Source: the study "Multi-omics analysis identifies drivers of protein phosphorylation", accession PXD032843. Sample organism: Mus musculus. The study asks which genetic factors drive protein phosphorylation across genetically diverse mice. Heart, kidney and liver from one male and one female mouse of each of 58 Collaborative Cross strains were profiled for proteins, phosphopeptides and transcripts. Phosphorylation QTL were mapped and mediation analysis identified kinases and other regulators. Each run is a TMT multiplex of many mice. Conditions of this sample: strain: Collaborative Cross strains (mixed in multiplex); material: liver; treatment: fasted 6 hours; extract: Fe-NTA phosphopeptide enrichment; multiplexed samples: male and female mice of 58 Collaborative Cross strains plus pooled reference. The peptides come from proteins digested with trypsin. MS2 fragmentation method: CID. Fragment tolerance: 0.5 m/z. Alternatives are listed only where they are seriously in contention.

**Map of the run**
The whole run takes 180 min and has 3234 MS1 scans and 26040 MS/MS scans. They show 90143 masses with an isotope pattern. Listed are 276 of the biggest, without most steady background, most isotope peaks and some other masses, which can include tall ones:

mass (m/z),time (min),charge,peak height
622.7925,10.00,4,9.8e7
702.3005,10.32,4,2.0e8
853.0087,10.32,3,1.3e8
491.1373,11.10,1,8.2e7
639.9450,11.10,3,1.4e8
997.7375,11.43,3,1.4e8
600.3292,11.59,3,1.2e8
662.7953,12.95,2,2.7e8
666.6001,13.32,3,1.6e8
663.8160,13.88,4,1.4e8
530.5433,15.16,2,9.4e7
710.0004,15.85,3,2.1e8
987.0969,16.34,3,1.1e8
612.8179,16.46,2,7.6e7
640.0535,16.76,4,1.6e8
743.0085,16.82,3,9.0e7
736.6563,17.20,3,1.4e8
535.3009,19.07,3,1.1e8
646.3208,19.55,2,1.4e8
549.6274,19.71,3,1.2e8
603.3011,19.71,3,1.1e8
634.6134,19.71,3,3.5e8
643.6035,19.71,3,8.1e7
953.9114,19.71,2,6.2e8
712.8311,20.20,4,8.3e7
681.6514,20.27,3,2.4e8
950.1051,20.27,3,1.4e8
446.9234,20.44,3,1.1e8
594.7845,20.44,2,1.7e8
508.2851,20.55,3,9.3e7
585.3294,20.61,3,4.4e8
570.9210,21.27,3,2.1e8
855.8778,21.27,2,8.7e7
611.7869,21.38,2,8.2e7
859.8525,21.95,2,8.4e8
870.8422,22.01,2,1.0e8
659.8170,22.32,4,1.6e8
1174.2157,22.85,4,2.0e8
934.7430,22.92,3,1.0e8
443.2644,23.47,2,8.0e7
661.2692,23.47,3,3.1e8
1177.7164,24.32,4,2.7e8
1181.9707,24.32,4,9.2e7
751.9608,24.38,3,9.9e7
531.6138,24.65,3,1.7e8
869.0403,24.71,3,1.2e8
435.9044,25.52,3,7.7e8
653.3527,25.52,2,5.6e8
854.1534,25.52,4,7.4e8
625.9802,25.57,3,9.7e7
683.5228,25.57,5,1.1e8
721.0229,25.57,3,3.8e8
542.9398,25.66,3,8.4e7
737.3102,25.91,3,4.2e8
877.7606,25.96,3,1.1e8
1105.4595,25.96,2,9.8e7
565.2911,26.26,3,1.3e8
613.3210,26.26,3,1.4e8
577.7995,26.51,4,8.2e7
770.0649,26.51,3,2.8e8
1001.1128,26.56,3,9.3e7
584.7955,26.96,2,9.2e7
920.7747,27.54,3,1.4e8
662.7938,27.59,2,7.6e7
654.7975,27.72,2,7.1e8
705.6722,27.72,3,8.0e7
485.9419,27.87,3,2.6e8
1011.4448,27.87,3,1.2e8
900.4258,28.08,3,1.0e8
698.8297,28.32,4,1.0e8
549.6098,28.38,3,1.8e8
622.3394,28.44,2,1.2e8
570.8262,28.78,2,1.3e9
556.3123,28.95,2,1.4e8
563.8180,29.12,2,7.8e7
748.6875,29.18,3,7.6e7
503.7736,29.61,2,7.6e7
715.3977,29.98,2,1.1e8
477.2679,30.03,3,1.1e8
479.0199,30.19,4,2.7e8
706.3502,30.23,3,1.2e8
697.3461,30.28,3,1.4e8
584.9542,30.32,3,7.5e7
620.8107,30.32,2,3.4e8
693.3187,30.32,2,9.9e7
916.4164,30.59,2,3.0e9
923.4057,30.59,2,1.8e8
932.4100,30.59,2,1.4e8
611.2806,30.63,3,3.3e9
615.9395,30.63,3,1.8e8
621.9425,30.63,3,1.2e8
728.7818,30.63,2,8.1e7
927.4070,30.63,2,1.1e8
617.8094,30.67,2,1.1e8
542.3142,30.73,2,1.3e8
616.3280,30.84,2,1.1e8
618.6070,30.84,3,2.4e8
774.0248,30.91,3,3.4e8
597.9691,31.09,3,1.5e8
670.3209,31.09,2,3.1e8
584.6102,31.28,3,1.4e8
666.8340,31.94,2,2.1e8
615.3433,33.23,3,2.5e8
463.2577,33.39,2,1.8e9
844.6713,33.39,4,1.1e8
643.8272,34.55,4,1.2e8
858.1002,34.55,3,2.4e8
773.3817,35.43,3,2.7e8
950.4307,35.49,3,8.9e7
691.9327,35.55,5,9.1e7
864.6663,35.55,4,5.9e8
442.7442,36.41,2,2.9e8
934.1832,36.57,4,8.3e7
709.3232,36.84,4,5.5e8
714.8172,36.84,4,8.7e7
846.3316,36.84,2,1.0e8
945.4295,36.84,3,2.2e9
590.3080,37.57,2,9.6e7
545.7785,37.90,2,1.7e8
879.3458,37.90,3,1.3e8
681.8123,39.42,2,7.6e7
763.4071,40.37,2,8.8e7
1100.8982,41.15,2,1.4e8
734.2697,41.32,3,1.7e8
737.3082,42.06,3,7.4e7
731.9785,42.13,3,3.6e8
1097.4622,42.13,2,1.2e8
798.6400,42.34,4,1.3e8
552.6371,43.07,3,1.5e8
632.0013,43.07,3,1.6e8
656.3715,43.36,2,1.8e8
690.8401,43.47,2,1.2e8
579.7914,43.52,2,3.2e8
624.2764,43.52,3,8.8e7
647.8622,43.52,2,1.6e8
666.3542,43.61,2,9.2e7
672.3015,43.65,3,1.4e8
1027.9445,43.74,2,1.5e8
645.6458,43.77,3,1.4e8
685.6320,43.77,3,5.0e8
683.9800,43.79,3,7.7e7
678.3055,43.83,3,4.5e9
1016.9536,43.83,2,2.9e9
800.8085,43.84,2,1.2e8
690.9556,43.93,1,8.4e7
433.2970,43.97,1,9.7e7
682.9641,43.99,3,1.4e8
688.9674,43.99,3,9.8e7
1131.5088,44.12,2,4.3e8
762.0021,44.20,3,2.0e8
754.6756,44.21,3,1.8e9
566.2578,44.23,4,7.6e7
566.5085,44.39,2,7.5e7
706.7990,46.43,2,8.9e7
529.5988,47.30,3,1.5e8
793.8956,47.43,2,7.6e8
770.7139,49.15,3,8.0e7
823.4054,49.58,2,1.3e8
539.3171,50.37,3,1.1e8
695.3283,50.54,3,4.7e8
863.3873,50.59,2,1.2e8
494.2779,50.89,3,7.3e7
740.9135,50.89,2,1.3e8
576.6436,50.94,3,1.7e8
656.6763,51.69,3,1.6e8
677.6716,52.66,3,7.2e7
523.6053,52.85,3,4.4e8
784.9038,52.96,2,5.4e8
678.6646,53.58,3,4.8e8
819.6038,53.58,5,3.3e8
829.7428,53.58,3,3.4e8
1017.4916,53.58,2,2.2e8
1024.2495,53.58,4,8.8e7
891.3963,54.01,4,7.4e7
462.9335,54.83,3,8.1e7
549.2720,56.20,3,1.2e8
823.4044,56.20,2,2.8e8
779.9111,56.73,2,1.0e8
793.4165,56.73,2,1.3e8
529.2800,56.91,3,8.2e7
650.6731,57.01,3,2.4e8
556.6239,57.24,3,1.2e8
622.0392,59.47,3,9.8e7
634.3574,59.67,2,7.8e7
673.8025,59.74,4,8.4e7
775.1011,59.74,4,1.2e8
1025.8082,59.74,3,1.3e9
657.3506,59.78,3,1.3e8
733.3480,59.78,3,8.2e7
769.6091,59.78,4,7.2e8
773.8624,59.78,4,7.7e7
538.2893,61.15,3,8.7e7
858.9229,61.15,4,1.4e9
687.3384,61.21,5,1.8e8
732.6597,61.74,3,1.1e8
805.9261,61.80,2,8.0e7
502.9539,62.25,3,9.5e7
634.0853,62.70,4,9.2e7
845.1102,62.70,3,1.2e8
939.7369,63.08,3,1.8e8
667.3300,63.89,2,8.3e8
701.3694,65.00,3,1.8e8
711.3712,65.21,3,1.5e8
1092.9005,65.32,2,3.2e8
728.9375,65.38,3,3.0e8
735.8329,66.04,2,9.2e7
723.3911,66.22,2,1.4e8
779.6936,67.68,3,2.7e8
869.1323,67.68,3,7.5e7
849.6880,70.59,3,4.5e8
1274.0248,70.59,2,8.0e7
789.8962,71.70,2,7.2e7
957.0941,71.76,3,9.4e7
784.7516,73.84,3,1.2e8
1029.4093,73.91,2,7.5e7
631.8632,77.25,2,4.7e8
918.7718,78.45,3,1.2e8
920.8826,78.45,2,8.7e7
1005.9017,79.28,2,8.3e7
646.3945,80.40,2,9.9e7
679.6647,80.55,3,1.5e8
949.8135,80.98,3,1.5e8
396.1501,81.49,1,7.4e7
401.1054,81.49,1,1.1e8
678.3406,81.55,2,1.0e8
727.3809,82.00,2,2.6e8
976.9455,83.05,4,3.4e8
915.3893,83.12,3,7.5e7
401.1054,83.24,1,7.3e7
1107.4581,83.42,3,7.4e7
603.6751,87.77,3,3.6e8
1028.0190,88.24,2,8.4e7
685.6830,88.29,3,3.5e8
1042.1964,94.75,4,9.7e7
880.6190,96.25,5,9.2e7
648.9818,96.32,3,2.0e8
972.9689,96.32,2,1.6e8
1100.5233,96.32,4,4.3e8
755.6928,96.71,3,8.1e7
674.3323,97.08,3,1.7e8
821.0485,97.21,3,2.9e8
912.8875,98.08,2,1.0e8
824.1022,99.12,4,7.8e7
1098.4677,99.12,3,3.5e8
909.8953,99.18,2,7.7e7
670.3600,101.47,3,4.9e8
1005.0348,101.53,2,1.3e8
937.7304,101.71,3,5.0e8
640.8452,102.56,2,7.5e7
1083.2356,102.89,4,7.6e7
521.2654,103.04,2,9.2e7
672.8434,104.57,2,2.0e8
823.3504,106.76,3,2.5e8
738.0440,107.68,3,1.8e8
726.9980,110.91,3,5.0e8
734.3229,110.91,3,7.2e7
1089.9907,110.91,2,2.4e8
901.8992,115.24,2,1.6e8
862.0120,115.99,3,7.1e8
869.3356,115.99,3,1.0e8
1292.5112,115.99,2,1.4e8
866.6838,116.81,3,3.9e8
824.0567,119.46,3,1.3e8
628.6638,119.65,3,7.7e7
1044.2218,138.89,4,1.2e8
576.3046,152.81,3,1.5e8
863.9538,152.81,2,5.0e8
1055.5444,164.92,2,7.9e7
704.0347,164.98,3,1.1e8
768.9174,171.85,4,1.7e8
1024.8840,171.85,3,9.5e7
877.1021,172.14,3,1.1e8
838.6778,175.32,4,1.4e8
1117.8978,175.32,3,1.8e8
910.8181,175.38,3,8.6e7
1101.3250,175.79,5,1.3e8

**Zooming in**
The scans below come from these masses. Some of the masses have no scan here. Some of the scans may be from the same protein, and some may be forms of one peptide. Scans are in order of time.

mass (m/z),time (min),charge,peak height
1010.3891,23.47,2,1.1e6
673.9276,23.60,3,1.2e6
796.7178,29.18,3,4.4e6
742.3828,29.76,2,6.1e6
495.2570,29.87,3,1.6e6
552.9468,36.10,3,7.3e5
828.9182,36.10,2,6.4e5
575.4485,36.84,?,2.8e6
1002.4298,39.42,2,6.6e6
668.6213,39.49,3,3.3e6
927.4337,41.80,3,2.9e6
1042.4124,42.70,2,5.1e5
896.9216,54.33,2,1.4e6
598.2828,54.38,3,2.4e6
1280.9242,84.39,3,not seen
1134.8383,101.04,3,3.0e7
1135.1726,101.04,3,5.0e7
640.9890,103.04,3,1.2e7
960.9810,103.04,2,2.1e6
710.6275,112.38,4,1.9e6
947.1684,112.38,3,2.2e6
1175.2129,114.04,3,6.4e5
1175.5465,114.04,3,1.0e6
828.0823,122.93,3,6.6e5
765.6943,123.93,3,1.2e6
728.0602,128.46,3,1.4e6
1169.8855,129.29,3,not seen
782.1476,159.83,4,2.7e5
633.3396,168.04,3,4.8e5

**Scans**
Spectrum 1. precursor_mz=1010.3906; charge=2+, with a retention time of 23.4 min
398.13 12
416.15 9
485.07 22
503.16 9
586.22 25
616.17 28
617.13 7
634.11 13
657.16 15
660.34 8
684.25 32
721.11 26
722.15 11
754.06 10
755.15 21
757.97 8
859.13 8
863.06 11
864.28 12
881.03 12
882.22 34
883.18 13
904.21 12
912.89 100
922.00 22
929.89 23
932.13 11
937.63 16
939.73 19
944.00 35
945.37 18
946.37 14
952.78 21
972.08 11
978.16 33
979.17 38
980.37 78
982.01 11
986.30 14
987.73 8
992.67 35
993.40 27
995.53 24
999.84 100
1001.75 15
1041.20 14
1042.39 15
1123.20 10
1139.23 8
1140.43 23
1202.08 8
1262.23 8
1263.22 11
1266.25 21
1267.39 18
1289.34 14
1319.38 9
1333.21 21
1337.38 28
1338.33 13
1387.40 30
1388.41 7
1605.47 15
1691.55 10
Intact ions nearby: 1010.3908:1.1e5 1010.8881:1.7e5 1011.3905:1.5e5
Possible sequences:
#1 [+42.0106]-SQSASMSC[+57.0215]C[+57.0215]PGAANGS[+79.9663]LGR: secure, 99%
From: Epidermal growth factor receptor kinase substrate 8-like protein 2 (Eps8l2, Q99K30)
Ions assigned:
  398.13 b4-18
  416.15 b4
  485.07 b5-18
  503.16 b5
  616.17 b6-18
  634.11 b6
  721.11 b7
  722.15 b7 isotope
  754.06 y7
  864.28 y9-18 or b8-17
  881.03 b8
  882.22 y9
  883.18 y9 isotope
  979.17 y10
  1041.20 b9
  1139.23 y11
  1266.25 b12
  1267.39 b12 isotope
  1319.38 b13-18
  1337.38 b13
  1338.33 b13 isotope

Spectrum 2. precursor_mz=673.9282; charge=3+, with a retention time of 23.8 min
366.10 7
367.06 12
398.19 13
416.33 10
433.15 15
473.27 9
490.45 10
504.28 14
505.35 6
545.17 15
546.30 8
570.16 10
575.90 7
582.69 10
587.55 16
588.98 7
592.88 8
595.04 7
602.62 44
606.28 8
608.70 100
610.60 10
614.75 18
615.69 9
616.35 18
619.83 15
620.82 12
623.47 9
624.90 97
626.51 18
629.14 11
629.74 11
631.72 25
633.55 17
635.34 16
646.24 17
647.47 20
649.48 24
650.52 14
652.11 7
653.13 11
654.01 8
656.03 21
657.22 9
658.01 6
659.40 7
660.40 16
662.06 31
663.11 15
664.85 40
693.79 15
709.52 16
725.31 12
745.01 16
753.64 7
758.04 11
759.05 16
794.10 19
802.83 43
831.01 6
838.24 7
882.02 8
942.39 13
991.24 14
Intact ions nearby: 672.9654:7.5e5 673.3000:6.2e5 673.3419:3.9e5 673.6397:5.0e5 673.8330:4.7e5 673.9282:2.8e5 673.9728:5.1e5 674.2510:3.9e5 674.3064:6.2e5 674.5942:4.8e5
Possible sequences:
#1 [+42.0106]-SQSASMS[+79.9663]C[+57.0215]C[+57.0215]PGAANGSLGR: outside chance, 35%
#2 [+42.0106]-SQSASMSC[+57.0215]C[+57.0215]PGAANGS[+79.9663]LGR: outside chance, 30%
#3 [+42.0106]-S[+79.9663]QSASMSC[+57.0215]C[+57.0215]PGAANGSLGR: outside chance, 10%
#4 [+42.0106]-SQSAS[+79.9663]MSC[+57.0215]C[+57.0215]PGAANGSLGR: outside chance, 10%
From: Epidermal growth factor receptor kinase substrate 8-like protein 2 (Eps8l2, Q99K30)
Ions assigned for the first candidate:
  398.19 b4-18
  416.33 b4
  606.28 a6
  610.60 y12^2
  624.90 b12-98^2
  660.40 b13-98^2
  664.85 b12-18^2
  693.79 y13^2
  709.52 b13^2
  802.83 y15^2
  882.02 y17^2

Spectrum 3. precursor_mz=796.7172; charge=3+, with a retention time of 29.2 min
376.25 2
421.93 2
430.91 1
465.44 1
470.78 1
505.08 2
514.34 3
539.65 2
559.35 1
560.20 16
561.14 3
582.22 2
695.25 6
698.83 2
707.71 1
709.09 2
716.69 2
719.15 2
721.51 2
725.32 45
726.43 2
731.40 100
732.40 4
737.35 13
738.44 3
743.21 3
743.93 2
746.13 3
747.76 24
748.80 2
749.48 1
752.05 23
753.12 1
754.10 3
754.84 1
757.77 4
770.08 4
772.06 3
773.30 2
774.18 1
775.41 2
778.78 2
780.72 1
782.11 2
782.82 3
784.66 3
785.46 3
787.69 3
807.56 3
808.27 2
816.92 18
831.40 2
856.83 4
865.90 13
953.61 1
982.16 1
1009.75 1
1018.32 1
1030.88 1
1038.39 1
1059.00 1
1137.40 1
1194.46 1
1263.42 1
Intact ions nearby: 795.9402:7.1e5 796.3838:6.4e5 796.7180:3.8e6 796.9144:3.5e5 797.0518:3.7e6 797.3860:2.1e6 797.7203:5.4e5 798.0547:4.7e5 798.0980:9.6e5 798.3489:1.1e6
Possible sequences:
#1 [+229.1629]-PGPTPSGTNVGS[+79.9663]SGRS[+79.9663]PSK[+229.1629]: uncertain, 40%
#2 [+229.1629]-PGPTPSGTNVGSS[+79.9663]GRS[+79.9663]PSK[+229.1629]: outside chance, 20%
#3 [+229.1629]-PGPTPS[+79.9663]GTNVGSSGRS[+79.9663]PSK[+229.1629]: outside chance, 15%
#4 [+229.1629]-PGPT[+79.9663]PSGTNVGSSGRS[+79.9663]PSK[+229.1629]: outside chance, 5%
From: Protein transport protein Sec61 subunit beta (Sec61b, Q9CQS8)
Ions assigned for the first candidate:
  514.34 y7^2
  560.20 y3
  561.14 y3 isotope
  725.32 b13^2
  865.90 b16-98^2

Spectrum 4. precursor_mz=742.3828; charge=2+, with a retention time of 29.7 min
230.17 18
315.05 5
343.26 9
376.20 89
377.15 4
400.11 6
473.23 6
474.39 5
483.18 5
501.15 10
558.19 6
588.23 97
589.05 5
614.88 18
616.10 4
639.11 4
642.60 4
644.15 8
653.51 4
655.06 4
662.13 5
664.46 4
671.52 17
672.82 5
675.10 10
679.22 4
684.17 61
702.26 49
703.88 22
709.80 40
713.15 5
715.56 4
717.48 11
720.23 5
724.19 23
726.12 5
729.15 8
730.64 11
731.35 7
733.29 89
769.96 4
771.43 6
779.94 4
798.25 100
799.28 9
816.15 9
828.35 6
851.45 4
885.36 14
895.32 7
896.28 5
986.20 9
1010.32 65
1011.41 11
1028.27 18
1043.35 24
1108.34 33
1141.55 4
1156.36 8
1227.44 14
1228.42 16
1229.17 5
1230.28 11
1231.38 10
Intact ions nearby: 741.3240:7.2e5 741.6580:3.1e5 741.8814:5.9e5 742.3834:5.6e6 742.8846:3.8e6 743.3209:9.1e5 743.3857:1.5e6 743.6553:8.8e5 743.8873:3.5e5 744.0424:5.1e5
Possible sequences:
#1 [+229.1629]-LGTGGGGS[+79.9663]PDK[+229.1629]: secure, 99%
From: E3 ubiquitin-protein ligase CHIP (Stub1, Q9WUD1)
Ions assigned:
  315.05 a1
  343.26 b1
  376.20 y1
  377.15 y1 isotope
  400.11 b2
  483.18 b3-18
  501.15 b3
  558.19 b4
  588.23 y3
  589.05 y3 isotope
  729.15 b7
  733.29 prec-18^2
  771.43 y6-98
  798.25 b8-98
  799.28 b8-98 isotope
  828.35 y7-98
  885.36 y8-98
  895.32 b9-98
  896.28 b8
  1010.32 b10-98
  1011.41 b10-98 isotope
  1043.35 y10-98
  1108.34 b10

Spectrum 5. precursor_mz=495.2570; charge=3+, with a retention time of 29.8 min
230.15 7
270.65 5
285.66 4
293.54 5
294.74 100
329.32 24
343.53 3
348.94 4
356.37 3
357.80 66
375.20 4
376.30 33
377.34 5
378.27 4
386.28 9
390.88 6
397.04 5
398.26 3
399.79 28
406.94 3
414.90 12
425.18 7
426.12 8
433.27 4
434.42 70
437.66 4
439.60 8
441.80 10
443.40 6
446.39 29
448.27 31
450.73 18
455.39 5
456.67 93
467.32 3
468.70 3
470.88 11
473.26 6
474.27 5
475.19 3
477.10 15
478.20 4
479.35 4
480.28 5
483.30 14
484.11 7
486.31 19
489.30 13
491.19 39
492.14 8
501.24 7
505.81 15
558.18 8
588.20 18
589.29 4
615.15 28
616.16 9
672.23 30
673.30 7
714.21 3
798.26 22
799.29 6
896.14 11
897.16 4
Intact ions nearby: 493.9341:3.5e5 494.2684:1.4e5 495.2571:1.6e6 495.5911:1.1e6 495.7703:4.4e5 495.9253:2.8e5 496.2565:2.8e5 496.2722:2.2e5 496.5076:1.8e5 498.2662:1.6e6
The same neutral mass as scan 4, in a different charge state and at about the same time. The peaks in common include that scan's b3, b4, b8, y1 and y3.
Possible sequences:
#1 [+229.1629]-LGTGGGGS[+79.9663]PDK[+229.1629]: secure, 99%
From: E3 ubiquitin-protein ligase CHIP (Stub1, Q9WUD1)
Ions assigned:
  294.74 y3^2
  329.32 y4-98^2
  357.80 y5-98^2
  376.30 y1
  377.34 y1 isotope
  386.28 y6-98^2
  399.79 b8-98^2
  414.90 y7-98^2
  439.60 b8-18^2
  448.27 b9-98^2 or b8^2
  483.30 y8-18^2 or b3-18
  489.30 prec-18^3
  491.19 y2
  501.24 b3
  505.81 b10-98^2
  558.18 b4
  588.20 y3
  589.29 y3 isotope
  615.15 b5
  616.16 b5 isotope
  672.23 b6
  673.30 b6 isotope
  714.21 y5-98
  798.26 b8-98
  799.29 b8-98 isotope
  896.14 b8
  897.16 b8 isotope

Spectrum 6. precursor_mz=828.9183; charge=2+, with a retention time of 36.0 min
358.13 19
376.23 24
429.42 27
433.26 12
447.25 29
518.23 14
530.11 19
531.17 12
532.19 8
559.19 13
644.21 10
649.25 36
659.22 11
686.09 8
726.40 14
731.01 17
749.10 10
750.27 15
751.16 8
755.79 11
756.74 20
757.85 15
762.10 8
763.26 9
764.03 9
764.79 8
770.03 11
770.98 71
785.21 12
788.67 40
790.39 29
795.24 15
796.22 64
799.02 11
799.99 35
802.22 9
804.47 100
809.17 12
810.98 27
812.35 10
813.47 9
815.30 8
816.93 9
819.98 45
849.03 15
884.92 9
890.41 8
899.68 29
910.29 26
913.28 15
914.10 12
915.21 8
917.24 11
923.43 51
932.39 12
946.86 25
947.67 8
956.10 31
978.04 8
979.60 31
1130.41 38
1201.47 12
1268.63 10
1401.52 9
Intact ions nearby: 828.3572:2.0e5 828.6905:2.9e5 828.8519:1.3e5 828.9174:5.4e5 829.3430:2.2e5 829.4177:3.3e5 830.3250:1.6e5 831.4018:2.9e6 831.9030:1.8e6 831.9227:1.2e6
Possible sequences:
#1 [+229.1629]-QAPSIS[+79.9663]DSEGK[+229.1629]: probable, 85%
#2 [+229.1629]-QAPSISDS[+79.9663]EGK[+229.1629]: outside chance, 5%
#3 [+229.1629]-QAPS[+79.9663]ISDSEGK[+229.1629]: outside chance, 5%
From: Ribosomal RNA-processing protein 8 (Rrp8, Q9DB85)
Ions assigned for the first candidate:
  358.13 b1
  376.23 y1
  429.42 b2
  433.26 y2
  649.25 y4
  726.40 b5
  819.98 prec-18^2
  910.29 b7-98
  913.28 y6-18
  1130.41 y9-98
  1201.47 y10-98

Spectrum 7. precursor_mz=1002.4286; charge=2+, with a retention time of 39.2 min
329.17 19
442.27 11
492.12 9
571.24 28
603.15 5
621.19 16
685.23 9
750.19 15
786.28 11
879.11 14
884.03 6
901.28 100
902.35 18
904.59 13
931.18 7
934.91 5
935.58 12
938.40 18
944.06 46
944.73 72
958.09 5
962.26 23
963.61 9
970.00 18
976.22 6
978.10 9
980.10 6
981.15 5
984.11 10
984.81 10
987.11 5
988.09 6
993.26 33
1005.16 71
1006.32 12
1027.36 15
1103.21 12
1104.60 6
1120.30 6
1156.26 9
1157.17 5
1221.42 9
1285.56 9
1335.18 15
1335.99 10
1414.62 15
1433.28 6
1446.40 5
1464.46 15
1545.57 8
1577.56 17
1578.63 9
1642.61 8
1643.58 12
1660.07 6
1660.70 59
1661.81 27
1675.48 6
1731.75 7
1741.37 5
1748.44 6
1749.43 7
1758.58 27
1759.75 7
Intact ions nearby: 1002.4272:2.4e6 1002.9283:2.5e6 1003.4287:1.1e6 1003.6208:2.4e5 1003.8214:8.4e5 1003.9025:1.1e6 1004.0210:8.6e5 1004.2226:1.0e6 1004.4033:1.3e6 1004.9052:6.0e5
Possible sequences:
#1 [+229.1629]-VIENTDGS[+79.9663]EEEMDAR: secure, 99%
From: Myosin-11 (Myh11, Q69ZX3)
Ions assigned:
  329.17 b1
  442.27 b2
  492.12 y4
  571.24 b3
  603.15 y5-18
  621.19 y5
  685.23 b4
  750.19 y6
  786.28 b5
  879.11 y7
  901.28 b6
  902.35 b6 isotope
  993.26 prec-18^2
  1005.16 y9-98
  1006.32 y9-98 isotope
  1027.36 b8-98
  1103.21 y9
  1120.30 y10-98
  1221.42 y11-98
  1285.56 b10-98
  1414.62 b11-98
  1433.28 y12
  1464.46 y13-98
  1545.57 b12-98
  1577.56 y14-98
  1578.63 y14-98 isotope
  1643.58 b12
  1660.70 b13-98
  1661.81 b13-98 isotope
  1675.48 y14
  1731.75 b14-98
  1758.58 b13
  1759.75 b13 isotope

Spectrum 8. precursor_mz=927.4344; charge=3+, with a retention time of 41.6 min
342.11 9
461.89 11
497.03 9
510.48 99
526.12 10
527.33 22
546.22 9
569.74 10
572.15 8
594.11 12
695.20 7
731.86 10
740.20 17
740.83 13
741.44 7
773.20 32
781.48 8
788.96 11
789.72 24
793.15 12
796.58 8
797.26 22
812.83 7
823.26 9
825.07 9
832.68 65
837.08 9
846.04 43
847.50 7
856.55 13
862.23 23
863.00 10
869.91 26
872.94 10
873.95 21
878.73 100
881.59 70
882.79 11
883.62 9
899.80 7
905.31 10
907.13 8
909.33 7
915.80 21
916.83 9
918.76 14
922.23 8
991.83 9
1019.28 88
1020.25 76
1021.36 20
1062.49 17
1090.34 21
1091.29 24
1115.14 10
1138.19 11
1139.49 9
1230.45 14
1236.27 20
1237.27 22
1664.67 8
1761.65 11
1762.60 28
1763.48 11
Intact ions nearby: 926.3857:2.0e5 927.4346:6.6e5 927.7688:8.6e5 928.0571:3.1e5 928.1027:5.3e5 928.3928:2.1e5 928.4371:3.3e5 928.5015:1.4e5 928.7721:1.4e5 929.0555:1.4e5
Possible sequences:
#1 [+229.1629]-HSLSSES[+79.9663]QAPEDIAPPGSSPHANR: outside chance, 35%
#2 [+229.1629]-HSLS[+79.9663]SESQAPEDIAPPGSSPHANR: outside chance, 25%
#3 [+229.1629]-HSLSS[+79.9663]ESQAPEDIAPPGSSPHANR: outside chance, 20%
#4 [+229.1629]-HS[+79.9663]LSSESQAPEDIAPPGSSPHANR: outside chance, 20%
From: Epidermal growth factor receptor kinase substrate 8-like protein 2 (Eps8l2, Q99K30)
Ions assigned for the first candidate:
  342.11 y3-18
  461.89 y9^2
  497.03 y4
  510.48 y10^2
  569.74 b9-98^2
  594.11 y5
  731.86 b11^2
  740.20 b12-98^2
  773.20 y15^2
  789.72 b12^2
  797.26 b13-98^2
  825.07 y8
  832.68 b14-98^2
  846.04 b13^2
  881.59 b14^2
  905.31 y9-17
  907.13 y18-98^2
  922.23 y9
  1019.28 y10
  1090.34 y11
  1115.14 y22-98^2
  1236.27 b9
  1761.65 b14

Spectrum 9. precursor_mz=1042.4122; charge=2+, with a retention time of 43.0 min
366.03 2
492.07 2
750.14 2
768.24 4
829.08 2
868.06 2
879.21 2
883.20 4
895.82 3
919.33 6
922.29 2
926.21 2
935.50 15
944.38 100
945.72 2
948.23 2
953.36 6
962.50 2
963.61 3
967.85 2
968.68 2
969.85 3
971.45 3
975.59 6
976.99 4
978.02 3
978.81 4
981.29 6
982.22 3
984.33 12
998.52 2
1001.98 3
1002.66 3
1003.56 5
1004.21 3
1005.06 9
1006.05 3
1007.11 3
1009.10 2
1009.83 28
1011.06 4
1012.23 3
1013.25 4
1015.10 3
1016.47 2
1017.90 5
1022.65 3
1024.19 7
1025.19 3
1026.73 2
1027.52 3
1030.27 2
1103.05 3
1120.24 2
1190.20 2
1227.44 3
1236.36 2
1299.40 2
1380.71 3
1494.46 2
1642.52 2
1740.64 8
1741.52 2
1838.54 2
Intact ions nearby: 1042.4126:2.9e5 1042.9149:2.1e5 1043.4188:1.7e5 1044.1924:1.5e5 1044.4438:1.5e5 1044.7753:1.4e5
Relative to scan 7, this peptide measures about 79.97 Da heavier. The peaks in common include that scan's y4 and y6. Shifted by that mass: that scan's b6 to 981.29, b13 to 1838.54.
Possible sequences:
#1 [+229.1629]-VIENT[+79.9663]DGS[+79.9663]EEEMDAR: probable, 90%
From: Myosin-11 (Myh11, Q69ZX3)
Ions assigned:
  492.07 y4
  750.14 y6
  948.23 y8-98
  953.36 a6
  963.61 b6-18
  981.29 b6
  982.22 b6 isotope
  1005.06 y9-98
  1006.05 y9-98 isotope
  1120.24 y10-98
  1236.36 b9-98
  1494.46 b11-98
  1642.52 y13
  1740.64 b13-98
  1741.52 b13-98 isotope
  1838.54 b13

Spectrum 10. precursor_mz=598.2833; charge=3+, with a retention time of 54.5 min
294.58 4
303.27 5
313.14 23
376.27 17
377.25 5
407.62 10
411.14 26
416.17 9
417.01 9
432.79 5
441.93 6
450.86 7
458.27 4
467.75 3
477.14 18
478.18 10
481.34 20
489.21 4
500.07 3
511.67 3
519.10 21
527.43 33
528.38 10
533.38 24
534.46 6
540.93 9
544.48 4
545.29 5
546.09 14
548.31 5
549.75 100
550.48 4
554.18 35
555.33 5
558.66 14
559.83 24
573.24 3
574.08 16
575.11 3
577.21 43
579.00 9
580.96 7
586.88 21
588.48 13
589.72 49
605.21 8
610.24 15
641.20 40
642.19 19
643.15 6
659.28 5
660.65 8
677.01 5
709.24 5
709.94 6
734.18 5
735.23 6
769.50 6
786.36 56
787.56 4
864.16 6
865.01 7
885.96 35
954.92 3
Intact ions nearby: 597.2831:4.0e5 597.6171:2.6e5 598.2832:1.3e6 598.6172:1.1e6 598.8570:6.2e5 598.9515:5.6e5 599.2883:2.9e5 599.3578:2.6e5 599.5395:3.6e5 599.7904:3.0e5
Possible sequences:
#1 [+229.1629]-S[+79.9663]PFPGS[+79.9663]PEQTK[+229.1629]: secure, 99%
From: tRNA (guanine-N(7)-)-methyltransferase non-catalytic subunit WDR4 (Wdr4, Q9EP82)
Ions assigned:
  376.27 y1
  377.25 y1 isotope
  416.17 y5^2
  432.79 b6-98^2
  450.86 y6-98^2
  477.14 y2
  481.34 b7-98^2
  546.09 b8-98^2
  577.21 y8^2
  605.21 y3
  610.24 b9-98^2
  641.20 b3
  642.19 b3 isotope
  660.65 b10-98^2
  709.24 b10^2

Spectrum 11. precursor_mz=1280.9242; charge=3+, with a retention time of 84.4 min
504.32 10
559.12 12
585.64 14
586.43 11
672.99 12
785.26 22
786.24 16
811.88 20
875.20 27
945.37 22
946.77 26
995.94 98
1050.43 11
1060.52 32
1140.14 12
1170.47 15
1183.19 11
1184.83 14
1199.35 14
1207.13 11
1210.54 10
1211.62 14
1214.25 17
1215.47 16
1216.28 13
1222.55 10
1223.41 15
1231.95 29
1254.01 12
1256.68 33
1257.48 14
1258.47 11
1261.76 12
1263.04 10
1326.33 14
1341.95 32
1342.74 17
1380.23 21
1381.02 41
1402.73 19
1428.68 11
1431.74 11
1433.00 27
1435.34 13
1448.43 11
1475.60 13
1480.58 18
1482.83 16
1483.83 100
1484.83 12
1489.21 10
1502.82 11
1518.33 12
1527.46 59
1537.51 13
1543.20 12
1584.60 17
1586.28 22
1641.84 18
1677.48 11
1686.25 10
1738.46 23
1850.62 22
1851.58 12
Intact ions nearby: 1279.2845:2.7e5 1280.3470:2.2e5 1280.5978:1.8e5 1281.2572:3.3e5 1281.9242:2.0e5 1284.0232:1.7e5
Possible sequences:
#1 [+42.0106]-AESSAATQSPSVSSSSSGAEPSALGGGGGS[+79.9663]PGAC[+57.0215]PALGAK[+229.1629]: uncertain, 55%
#2 [+42.0106]-AESSAATQSPSVSSSSSGAEPS[+79.9663]ALGGGGGSPGAC[+57.0215]PALGAK[+229.1629]: outside chance, 30%
From: Reticulon-3 (Rtn3, Q9ES97)
Ions assigned for the first candidate:
  504.32 y3
  559.12 b6
  585.64 y10^2
  785.26 y6
  811.88 y16^2
  875.20 b9
  945.37 y7
  995.94 y20^2
  1060.52 y21^2
  1170.47 y10
  1211.62 y25^2
  1341.95 y28^2
  1435.34 y30^2
  1448.43 b33^2
  1483.83 y31^2
  1527.46 y32^2
  1641.84 y34^2
  1677.48 y35^2
  1850.62 b20
  1851.58 b20 isotope

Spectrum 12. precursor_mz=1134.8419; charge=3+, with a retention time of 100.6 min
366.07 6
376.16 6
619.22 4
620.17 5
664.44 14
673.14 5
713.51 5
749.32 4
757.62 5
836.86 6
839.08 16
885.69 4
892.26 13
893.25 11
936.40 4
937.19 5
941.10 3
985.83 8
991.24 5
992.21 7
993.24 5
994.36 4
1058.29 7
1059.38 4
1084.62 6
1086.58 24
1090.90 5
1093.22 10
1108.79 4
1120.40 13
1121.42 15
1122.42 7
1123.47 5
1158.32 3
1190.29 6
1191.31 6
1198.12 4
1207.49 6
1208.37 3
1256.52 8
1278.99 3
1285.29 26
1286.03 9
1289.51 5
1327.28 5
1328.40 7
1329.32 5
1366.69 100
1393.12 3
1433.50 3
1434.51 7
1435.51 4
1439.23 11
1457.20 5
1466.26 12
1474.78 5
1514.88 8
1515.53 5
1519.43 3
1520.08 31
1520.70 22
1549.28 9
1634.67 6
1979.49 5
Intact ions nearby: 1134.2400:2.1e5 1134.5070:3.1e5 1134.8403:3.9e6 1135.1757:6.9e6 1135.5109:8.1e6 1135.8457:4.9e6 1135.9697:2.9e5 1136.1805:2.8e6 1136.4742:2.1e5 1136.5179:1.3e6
Possible sequences:
#1 [+229.1629]-EFITGDVEPTDAESAWHS[+79.9663]ENEEEDK[+229.1629]: probable, 90%
#2 [+229.1629]-EFITGDVEPTDAES[+79.9663]AWHSENEEEDK[+229.1629]: outside chance, 10%
From: Nucleosome assembly protein 1-like 4 (Nap1l4, Q78ZA7)
Ions assigned for the first candidate:
  376.16 y1
  619.22 b3
  620.17 y3
  664.44 y9-98^2
  892.26 b6
  936.40 y14-98^2
  991.24 b7
  992.21 y6
  993.24 y6 isotope
  1093.22 y16^2 or y17-98^2
  1120.40 b8
  1121.42 y7
  1122.42 y7 isotope
  1190.29 y8-98
  1278.99 b21-98^2
  1433.50 b11

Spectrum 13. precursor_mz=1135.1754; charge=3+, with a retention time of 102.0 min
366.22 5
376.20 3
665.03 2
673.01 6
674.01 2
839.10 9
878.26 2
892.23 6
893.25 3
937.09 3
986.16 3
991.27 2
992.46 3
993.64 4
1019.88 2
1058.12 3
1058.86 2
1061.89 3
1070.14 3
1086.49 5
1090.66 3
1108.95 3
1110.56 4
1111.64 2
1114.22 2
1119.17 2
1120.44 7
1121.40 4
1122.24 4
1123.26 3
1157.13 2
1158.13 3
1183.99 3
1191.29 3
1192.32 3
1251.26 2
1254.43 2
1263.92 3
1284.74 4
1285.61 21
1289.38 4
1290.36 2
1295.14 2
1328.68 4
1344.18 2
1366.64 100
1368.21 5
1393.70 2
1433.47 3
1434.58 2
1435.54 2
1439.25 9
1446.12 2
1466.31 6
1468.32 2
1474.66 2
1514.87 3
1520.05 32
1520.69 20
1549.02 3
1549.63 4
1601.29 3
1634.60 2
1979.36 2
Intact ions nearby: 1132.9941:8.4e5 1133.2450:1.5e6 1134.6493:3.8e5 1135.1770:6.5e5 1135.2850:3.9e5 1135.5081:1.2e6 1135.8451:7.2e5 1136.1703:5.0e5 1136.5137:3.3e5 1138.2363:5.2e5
Relative to scan 12, the neutral mass is about 1.00 Da heavier. The peaks in common include scan 12's b6, b7, b8, b11 and y1.
Possible sequences:
#1 [+229.1629]-EFITGDVEPTDAES[+79.9663]AWHSEN[+0.9840]EEEDK[+229.1629]: uncertain, 55%
#2 [+229.1629]-EFITGDVEPTDAES[+79.9663]AWHSENEEEDK[+229.1629] picked at isotope +1: outside chance, 20%
#3 [+229.1629]-EFITGDVEPTDAESAWHS[+79.9663]ENEEEDK[+229.1629] picked at isotope +1: outside chance, 10%
From: Nucleosome assembly protein 1-like 4 (Nap1l4, Q78ZA7)
Ions assigned for the first candidate:
  376.20 y1
  878.26 y5
  892.23 b6
  893.25 b6 isotope
  991.27 b7
  1120.44 b8
  1121.40 b8 isotope
  1157.13 b19-98^2
  1158.13 y18-98^2
  1191.29 y8-18
  1192.32 y8-17
  1433.47 b11
  1434.58 b11 isotope

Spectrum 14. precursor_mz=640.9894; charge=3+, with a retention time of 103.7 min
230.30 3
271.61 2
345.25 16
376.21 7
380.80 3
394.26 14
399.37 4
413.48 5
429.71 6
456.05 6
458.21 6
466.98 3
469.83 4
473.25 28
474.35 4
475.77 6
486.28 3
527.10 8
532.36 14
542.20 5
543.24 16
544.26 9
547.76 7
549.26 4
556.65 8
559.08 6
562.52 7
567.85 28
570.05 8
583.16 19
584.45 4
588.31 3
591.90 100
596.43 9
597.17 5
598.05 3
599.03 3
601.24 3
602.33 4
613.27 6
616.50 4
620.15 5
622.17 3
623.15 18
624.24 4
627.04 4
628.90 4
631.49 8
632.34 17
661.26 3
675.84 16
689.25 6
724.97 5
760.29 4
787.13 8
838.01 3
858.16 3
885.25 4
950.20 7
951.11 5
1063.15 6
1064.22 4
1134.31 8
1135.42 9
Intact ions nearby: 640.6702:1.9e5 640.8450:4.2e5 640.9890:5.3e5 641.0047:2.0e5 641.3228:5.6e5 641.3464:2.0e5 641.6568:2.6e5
Possible sequences:
#1 [+229.1629]-NFETNDLAFS[+79.9663]PK[+229.1629]: secure, 99%
From: 2-Hydroxyacid oxidase 1 (Hao1, Q9WU19)
Ions assigned:
  271.61 y3-98^2
  345.25 y4-98^2
  376.21 y1
  394.26 y4^2
  473.25 y2
  474.35 y2 isotope
  486.28 y6^2
  532.36 b7^2
  542.20 y3-98
  567.85 b8^2
  591.90 a3 or y8-18^2
  620.15 b3
  622.17 y3-18
  623.15 y3-17
  624.24 y3-17 isotope
  632.34 b9-18^2
  675.84 b10-98^2
  689.25 y4-98
  760.29 y5-98
  787.13 y4
  858.16 y5
  950.20 b6
  1134.31 b8

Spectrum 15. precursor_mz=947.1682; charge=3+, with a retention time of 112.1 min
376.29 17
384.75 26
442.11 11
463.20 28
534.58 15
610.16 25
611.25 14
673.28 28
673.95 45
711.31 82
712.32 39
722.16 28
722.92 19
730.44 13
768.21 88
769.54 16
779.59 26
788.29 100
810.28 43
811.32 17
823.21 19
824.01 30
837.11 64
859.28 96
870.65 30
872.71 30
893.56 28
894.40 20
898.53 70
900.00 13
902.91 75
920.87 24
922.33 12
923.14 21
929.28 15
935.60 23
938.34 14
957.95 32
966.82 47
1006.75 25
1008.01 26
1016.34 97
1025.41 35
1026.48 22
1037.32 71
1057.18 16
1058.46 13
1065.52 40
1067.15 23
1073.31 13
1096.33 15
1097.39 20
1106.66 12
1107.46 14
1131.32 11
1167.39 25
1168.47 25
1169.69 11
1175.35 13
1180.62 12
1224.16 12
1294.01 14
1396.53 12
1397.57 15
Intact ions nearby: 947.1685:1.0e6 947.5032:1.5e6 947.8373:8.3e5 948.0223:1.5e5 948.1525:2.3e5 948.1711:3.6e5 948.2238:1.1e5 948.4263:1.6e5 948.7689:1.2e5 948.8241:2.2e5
Possible sequences:
#1 [+229.1629]-K[+229.1629]LS[+79.9663]IGQYDNDAASQVTFSK[+229.1629]: secure, 99%
From: Tensin-3 (Tns3, Q5SSZ5)
Ions assigned:
  463.20 y2
  610.16 y3
  673.28 b8-98^2
  711.31 y4
  712.32 y4 isotope
  722.16 b8^2
  730.44 b9-98^2
  779.59 b9^2
  788.29 b10-98^2
  810.28 y5
  811.32 y5 isotope
  823.21 b11-98^2
  837.11 b10^2
  859.28 b12-98^2
  902.91 b13-98^2
  938.34 y6
  966.82 b14-98^2
  1016.34 b15-98^2
  1025.41 y7
  1026.48 y7 isotope
  1065.52 b15^2
  1096.33 y8
  1106.66 b16-18^2
  1167.39 y9
  1396.53 y11

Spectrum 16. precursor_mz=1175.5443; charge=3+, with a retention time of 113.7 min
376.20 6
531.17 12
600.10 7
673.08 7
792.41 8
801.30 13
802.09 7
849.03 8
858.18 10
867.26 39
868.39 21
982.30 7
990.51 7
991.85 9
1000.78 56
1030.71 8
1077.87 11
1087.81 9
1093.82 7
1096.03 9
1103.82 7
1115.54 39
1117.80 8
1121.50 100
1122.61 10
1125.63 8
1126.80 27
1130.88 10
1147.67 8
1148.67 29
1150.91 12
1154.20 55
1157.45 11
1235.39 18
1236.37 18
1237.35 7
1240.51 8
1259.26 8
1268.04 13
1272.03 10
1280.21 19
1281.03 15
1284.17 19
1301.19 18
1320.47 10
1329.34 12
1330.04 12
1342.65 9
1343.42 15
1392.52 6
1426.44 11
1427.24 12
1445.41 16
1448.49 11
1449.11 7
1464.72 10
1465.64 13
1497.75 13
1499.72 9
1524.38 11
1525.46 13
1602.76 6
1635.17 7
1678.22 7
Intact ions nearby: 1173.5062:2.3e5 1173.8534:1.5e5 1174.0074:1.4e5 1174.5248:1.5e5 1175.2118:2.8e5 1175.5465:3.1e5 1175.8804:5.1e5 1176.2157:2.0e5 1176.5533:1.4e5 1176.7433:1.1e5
Possible sequences:
#1 [+229.1629]-WDS[+79.9663]YENM[+15.9949]SADGEVLHTQGPVDGSLYAK[+229.1629] picked at isotope +1: favoured, 80%
#2 [+229.1629]-WDSYENM[+15.9949]S[+79.9663]ADGEVLHTQGPVDGSLYAK[+229.1629] picked at isotope +1: outside chance, 5%
From: Tensin-3 (Tns3, Q5SSZ5)
Ions assigned for the first candidate:
  376.20 y1
  531.17 b2
  792.41 y5-18 or y13-18^2
  801.30 y13^2
  849.03 y14-18^2
  858.18 y14^2
  867.26 y6
  868.39 y6 isotope
  982.30 y7
  990.51 b5
  1000.78 y17^2
  1030.71 b15^2
  1093.82 y19^2
  1096.03 b17-98^2
  1240.51 b8-98
  1268.04 y22^2
  1272.03 b20^2
  1280.21 b21-98^2
  1329.34 b21^2
  1426.44 b10-98
  1427.24 b10-98 isotope
  1448.49 y25-98^2 or b24-18^2
  1464.72 y12
  1524.38 b10

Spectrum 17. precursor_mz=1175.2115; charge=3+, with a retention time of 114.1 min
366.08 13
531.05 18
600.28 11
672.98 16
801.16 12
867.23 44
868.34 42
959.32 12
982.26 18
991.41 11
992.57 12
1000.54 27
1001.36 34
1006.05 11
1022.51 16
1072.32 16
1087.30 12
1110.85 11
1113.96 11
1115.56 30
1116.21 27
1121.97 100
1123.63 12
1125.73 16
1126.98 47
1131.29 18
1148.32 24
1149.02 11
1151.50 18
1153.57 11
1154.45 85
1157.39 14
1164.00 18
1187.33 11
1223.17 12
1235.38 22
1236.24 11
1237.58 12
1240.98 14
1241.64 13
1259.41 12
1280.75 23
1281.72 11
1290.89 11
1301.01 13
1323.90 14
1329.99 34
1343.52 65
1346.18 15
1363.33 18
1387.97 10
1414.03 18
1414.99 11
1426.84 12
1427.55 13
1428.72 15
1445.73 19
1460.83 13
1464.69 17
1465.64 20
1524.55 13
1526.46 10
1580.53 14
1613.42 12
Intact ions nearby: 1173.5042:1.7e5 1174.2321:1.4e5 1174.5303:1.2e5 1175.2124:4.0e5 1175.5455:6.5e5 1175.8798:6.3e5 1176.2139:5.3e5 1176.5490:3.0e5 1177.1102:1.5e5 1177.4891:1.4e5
Possible sequences:
#1 [+229.1629]-WDS[+79.9663]YENM[+15.9949]SADGEVLHTQGPVDGSLYAK[+229.1629]: favoured, 65%
#2 [+229.1629]-WDSYENM[+15.9949]S[+79.9663]ADGEVLHTQGPVDGSLYAK[+229.1629]: outside chance, 20%
From: Tensin-3 (Tns3, Q5SSZ5)
Ions assigned for the first candidate:
  531.05 b2
  801.16 y13^2
  867.23 y6
  982.26 y7
  1000.54 y17^2
  1006.05 b6-98
  1223.17 a7
  1235.38 y10
  1236.24 y10 isotope
  1363.33 y11
  1414.03 y24^2
  1464.69 y12

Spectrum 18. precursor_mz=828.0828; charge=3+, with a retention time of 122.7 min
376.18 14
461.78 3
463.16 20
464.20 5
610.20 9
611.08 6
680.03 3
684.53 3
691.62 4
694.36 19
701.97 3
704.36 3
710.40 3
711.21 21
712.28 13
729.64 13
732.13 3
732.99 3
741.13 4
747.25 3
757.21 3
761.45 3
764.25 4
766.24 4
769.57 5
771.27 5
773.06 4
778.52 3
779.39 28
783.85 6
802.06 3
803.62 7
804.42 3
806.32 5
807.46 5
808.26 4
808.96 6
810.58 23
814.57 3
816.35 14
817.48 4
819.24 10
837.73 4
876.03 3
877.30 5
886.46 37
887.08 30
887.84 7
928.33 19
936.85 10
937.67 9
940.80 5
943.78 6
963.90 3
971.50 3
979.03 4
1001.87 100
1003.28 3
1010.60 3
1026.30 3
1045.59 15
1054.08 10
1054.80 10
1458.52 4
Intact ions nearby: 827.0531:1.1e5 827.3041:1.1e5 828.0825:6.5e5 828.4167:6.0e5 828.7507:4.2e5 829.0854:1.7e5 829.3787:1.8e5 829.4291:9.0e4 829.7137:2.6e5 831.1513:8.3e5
Against scan 15, this peptide measures about 357.26 Da lighter. Shared peaks include that scan's y2, y3, y4 and y5. Shifted by that mass, divided by the ion's charge: scan 15's b15^2 to 886.46 (b14^2 here).
Possible sequences:
#1 [+229.1629]-LS[+79.9663]IGQYDNDAASQVTFSK[+229.1629]: favoured, 75%
#2 [+229.1629]-LSIGQYDNDAAS[+79.9663]QVTFSK[+229.1629]: outside chance, 5%
From: Tensin-3 (Tns3, Q5SSZ5)
Ions assigned for the first candidate:
  376.18 y1
  463.16 y2
  464.20 y2 isotope
  610.20 y3
  710.40 b5-98
  711.21 y4
  729.64 b11^2
  810.58 y5
  886.46 b14^2
  928.33 b15-18^2 or b15-17^2
  936.85 b15^2
  971.50 b6
  1001.87 b16-18^2
  1054.08 b17^2

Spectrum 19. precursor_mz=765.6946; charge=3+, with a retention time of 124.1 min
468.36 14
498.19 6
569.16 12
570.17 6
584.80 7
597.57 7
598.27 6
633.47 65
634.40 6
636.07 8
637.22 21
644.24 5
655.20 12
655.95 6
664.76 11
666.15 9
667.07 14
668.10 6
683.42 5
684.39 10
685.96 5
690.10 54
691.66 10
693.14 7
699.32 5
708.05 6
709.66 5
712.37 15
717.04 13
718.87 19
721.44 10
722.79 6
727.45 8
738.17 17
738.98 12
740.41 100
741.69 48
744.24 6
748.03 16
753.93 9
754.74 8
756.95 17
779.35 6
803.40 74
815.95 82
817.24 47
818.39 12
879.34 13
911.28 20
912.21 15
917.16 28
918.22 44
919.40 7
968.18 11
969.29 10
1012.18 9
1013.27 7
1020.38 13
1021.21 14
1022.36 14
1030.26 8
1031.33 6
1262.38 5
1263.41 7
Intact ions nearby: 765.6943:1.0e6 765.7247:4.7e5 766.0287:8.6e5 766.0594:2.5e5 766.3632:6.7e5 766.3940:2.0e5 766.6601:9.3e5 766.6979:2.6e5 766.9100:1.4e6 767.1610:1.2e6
Possible sequences:
#1 [+229.1629]-AGS[+79.9663]APAFGPEALTPDWENR: secure, 98%
From: Proteasome subunit beta type-6 (Psmb6, Q60692)
Ions assigned:
  498.19 b4-98
  597.57 b10^2
  633.47 b11^2
  655.20 y11-18^2
  666.15 b6-98
  690.10 b12^2
  693.14 b5
  718.87 y5
  740.41 b13^2
  815.95 y6
  911.28 b7
  912.21 b7 isotope
  917.16 y7
  968.18 b8
  1012.18 y8-18 or b18-98^2
  1030.26 y8
  1031.33 y8 isotope

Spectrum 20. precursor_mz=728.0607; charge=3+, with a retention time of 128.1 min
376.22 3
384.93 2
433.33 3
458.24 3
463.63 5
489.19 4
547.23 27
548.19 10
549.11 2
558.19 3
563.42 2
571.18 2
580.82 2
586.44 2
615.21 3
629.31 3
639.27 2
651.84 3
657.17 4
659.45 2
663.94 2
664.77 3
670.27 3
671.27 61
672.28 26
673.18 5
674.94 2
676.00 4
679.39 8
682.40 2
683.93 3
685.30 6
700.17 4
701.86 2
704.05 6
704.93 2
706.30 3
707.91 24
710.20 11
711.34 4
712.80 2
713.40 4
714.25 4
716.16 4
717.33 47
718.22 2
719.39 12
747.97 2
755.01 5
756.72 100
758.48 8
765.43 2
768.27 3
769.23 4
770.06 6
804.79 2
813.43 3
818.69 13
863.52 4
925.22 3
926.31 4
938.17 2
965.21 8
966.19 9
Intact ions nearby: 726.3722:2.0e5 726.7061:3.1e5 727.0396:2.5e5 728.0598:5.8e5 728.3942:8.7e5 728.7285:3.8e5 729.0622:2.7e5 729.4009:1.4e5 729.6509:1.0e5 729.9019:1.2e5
Possible sequences:
#1 [+229.1629]-QSILPPPQS[+79.9663]PAPIPFQR: probable, 90%
From: Epidermal growth factor receptor kinase substrate 8-like protein 2 (Eps8l2, Q99K30)
Ions assigned:
  547.23 y4
  548.19 y4 isotope
  671.27 b4
  672.28 b4 isotope
  707.91 y12^2
  756.72 y13^2
  818.69 b13^2

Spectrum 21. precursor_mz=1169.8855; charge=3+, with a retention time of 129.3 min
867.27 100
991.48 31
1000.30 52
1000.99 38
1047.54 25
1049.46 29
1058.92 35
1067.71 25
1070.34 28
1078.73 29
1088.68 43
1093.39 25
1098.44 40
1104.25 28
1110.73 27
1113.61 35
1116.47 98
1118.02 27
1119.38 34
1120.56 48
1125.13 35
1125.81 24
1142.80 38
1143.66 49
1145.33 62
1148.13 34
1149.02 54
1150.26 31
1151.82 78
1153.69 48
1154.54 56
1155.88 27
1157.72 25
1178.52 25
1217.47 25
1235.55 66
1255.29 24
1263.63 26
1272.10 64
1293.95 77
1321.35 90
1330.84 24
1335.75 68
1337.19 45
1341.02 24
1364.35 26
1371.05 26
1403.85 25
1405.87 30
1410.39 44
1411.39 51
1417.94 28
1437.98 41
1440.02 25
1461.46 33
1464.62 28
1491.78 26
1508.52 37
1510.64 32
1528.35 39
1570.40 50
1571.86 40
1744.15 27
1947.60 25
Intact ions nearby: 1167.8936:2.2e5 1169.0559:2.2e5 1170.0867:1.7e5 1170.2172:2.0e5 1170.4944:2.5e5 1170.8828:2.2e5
Possible sequences:
#1 [+229.1629]-WDS[+79.9663]YENMSADGEVLHTQGPVDGSLYAK[+229.1629]: uncertain, 50%
#2 [+229.1629]-WDSYENMS[+79.9663]ADGEVLHTQGPVDGSLYAK[+229.1629]: outside chance, 25%
#3 [+229.1629]-WDSY[+79.9663]ENMSADGEVLHTQGPVDGSLYAK[+229.1629]: outside chance, 10%
From: Tensin-3 (Tns3, Q5SSZ5)
Ions assigned for the first candidate:
  867.27 y6
  1000.30 y17^2
  1049.46 y18-17^2 or y18-18^2
  1093.39 y19^2
  1104.25 b6
  1116.47 b18-98^2
  1178.52 y9
  1217.47 y10-18 or b7-18
  1235.55 y10
  1263.63 b20^2
  1272.10 b21-98^2
  1321.35 b21^2
  1341.02 b22-17^2 or b22-18^2
  1405.87 y24^2
  1410.39 b10-98
  1440.02 y25-98^2
  1464.62 y12
  1508.52 b10

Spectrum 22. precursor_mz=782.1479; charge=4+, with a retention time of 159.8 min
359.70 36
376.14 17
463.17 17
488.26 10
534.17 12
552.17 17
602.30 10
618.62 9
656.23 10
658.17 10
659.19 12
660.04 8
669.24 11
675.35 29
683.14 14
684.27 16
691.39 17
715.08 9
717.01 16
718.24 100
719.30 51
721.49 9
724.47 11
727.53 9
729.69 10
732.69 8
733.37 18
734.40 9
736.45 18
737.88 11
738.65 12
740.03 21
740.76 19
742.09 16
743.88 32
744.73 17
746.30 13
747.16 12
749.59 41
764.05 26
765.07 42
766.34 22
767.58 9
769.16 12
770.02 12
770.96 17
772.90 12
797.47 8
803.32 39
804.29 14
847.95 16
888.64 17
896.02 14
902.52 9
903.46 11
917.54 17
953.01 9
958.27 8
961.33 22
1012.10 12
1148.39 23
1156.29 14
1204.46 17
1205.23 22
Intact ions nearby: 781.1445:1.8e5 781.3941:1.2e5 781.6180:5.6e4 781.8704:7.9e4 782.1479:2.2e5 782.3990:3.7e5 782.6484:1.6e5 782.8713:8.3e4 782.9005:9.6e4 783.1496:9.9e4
Possible sequences:
#1 [+229.1629]-LEDAES[+79.9663]SNPNLQSLLSTDALPSASK[+229.1629]: uncertain, 45%
#2 [+229.1629]-LEDAESS[+79.9663]NPNLQSLLSTDALPSASK[+229.1629]: outside chance, 35%
From: Histone chaperone ASF1A (Asf1a, Q9CQE6)
Ions assigned for the first candidate:
  359.70 y5^2
  376.14 y1
  463.17 y2
  534.17 y3
  658.17 b4
  718.24 y5
  719.30 y5 isotope
  769.16 b5-18
  847.95 b13^2
  902.52 y7
  1204.46 b20^2 or b21-98^2

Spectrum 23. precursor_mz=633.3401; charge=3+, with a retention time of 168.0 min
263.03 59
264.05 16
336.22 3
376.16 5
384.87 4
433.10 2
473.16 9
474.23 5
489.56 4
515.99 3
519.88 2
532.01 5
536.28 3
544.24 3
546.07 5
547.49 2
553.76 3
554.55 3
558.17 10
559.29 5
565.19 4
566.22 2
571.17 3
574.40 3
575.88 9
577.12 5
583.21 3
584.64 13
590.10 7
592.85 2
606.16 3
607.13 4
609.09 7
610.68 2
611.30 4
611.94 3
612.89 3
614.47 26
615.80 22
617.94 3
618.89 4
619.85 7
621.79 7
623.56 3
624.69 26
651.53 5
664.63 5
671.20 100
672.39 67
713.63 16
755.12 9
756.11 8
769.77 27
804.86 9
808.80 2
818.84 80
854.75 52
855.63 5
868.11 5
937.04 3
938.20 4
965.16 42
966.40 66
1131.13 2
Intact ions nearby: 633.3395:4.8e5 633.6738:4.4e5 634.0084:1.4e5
Relative to scan 20, this peptide measures about 284.16 Da lighter. Shared peaks include scan 20's b4 and b13^2. Shifted by that mass: scan 20's y4 to 263.03 (y2 here).
Possible sequences:
#1 [+229.1629]-QSILPPPQS[+79.9663]PAPIPF: secure, 99%
From: Epidermal growth factor receptor kinase substrate 8-like protein 2 (Eps8l2, Q99K30)
Ions assigned:
  263.03 y2
  376.16 y3
  473.16 y4
  544.24 y5
  558.17 b3
  671.20 b4
  713.63 b11^2
  769.77 b13-98^2
  818.84 b13^2

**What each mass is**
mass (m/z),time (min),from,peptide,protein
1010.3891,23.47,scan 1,[+42.0106]-SQSASMSC[+57.0215]C[+57.0215]PGAANGS[+79.9663]LGR,Eps8l2
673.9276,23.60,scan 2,[+42.0106]-SQSASMS[+79.9663]C[+57.0215]C[+57.0215]PGAANGSLGR (site uncertain),Eps8l2
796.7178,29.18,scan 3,[+229.1629]-PGPTPSGTNVGS[+79.9663]SGRS[+79.9663]PSK[+229.1629] (site uncertain),Sec61b
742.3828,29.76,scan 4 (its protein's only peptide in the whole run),[+229.1629]-LGTGGGGS[+79.9663]PDK[+229.1629],Stub1 (rests on one peptide)
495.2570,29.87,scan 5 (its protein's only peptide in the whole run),[+229.1629]-LGTGGGGS[+79.9663]PDK[+229.1629],Stub1 (rests on one peptide)
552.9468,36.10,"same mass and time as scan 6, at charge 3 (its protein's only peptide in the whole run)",[+229.1629]-QAPSIS[+79.9663]DSEGK[+229.1629] (site uncertain),Rrp8 (rests on one peptide)
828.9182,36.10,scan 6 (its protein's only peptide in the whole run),[+229.1629]-QAPSIS[+79.9663]DSEGK[+229.1629] (site uncertain),Rrp8 (rests on one peptide)
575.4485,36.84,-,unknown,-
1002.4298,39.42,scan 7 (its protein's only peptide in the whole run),[+229.1629]-VIENTDGS[+79.9663]EEEMDAR,Myh11 (rests on one peptide)
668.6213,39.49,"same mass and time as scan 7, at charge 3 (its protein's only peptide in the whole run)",[+229.1629]-VIENTDGS[+79.9663]EEEMDAR,Myh11 (rests on one peptide)
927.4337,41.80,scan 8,[+229.1629]-HSLSSES[+79.9663]QAPEDIAPPGSSPHANR (site uncertain),Eps8l2
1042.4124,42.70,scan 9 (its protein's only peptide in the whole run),[+229.1629]-VIENT[+79.9663]DGS[+79.9663]EEEMDAR,Myh11 (rests on one peptide)
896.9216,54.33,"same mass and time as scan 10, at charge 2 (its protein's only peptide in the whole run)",[+229.1629]-S[+79.9663]PFPGS[+79.9663]PEQTK[+229.1629],Wdr4 (rests on one peptide)
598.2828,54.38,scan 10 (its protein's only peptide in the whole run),[+229.1629]-S[+79.9663]PFPGS[+79.9663]PEQTK[+229.1629],Wdr4 (rests on one peptide)
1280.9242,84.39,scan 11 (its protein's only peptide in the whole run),[+42.0106]-AESSAATQSPSVSSSSSGAEPSALGGGGGS[+79.9663]PGAC[+57.0215]PALGAK[+229.1629] (site uncertain),Rtn3 (rests on one peptide)
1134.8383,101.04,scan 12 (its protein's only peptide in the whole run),[+229.1629]-EFITGDVEPTDAESAWHS[+79.9663]ENEEEDK[+229.1629] (site uncertain),Nap1l4 (rests on one peptide)
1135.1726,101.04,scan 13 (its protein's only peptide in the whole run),[+229.1629]-EFITGDVEPTDAES[+79.9663]AWHSEN[+0.9840]EEEDK[+229.1629] (modification uncertain),Nap1l4 (rests on one peptide)
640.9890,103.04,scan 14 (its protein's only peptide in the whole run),[+229.1629]-NFETNDLAFS[+79.9663]PK[+229.1629],Hao1 (rests on one peptide)
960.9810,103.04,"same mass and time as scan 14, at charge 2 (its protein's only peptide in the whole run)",[+229.1629]-NFETNDLAFS[+79.9663]PK[+229.1629],Hao1 (rests on one peptide)
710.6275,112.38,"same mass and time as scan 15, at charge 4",[+229.1629]-K[+229.1629]LS[+79.9663]IGQYDNDAASQVTFSK[+229.1629],Tns3
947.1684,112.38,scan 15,[+229.1629]-K[+229.1629]LS[+79.9663]IGQYDNDAASQVTFSK[+229.1629],Tns3
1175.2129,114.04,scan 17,[+229.1629]-WDS[+79.9663]YENM[+15.9949]SADGEVLHTQGPVDGSLYAK[+229.1629] (site uncertain),Tns3
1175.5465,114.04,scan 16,[+229.1629]-WDS[+79.9663]YENM[+15.9949]SADGEVLHTQGPVDGSLYAK[+229.1629] picked at isotope +1 (site uncertain),Tns3
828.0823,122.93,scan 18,[+229.1629]-LS[+79.9663]IGQYDNDAASQVTFSK[+229.1629] (site uncertain),Tns3
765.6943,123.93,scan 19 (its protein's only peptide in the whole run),[+229.1629]-AGS[+79.9663]APAFGPEALTPDWENR,Psmb6 (rests on one peptide)
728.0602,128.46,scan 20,[+229.1629]-QSILPPPQS[+79.9663]PAPIPFQR,Eps8l2
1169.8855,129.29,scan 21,[+229.1629]-WDS[+79.9663]YENMSADGEVLHTQGPVDGSLYAK[+229.1629] (site uncertain),Tns3
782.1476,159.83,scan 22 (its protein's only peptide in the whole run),[+229.1629]-LEDAES[+79.9663]SNPNLQSLLSTDALPSASK[+229.1629] (site uncertain),Asf1a (rests on one peptide)
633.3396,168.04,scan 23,[+229.1629]-QSILPPPQS[+79.9663]PAPIPF,Eps8l2

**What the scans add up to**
- Scans 1, 2, 8, 20 and 23: 4 peptides of Epidermal growth factor receptor kinase substrate 8-like protein 2 (Eps8l2, Q99K30). These scans cover residues 2-20, 196-212 and 465-488 of its 729 residues.
- Scans 15, 16, 17, 18 and 21: 3 peptides of Tensin-3 (Tns3, Q5SSZ5). These scans cover residues 330-356 and 767-785 of its 1440 residues.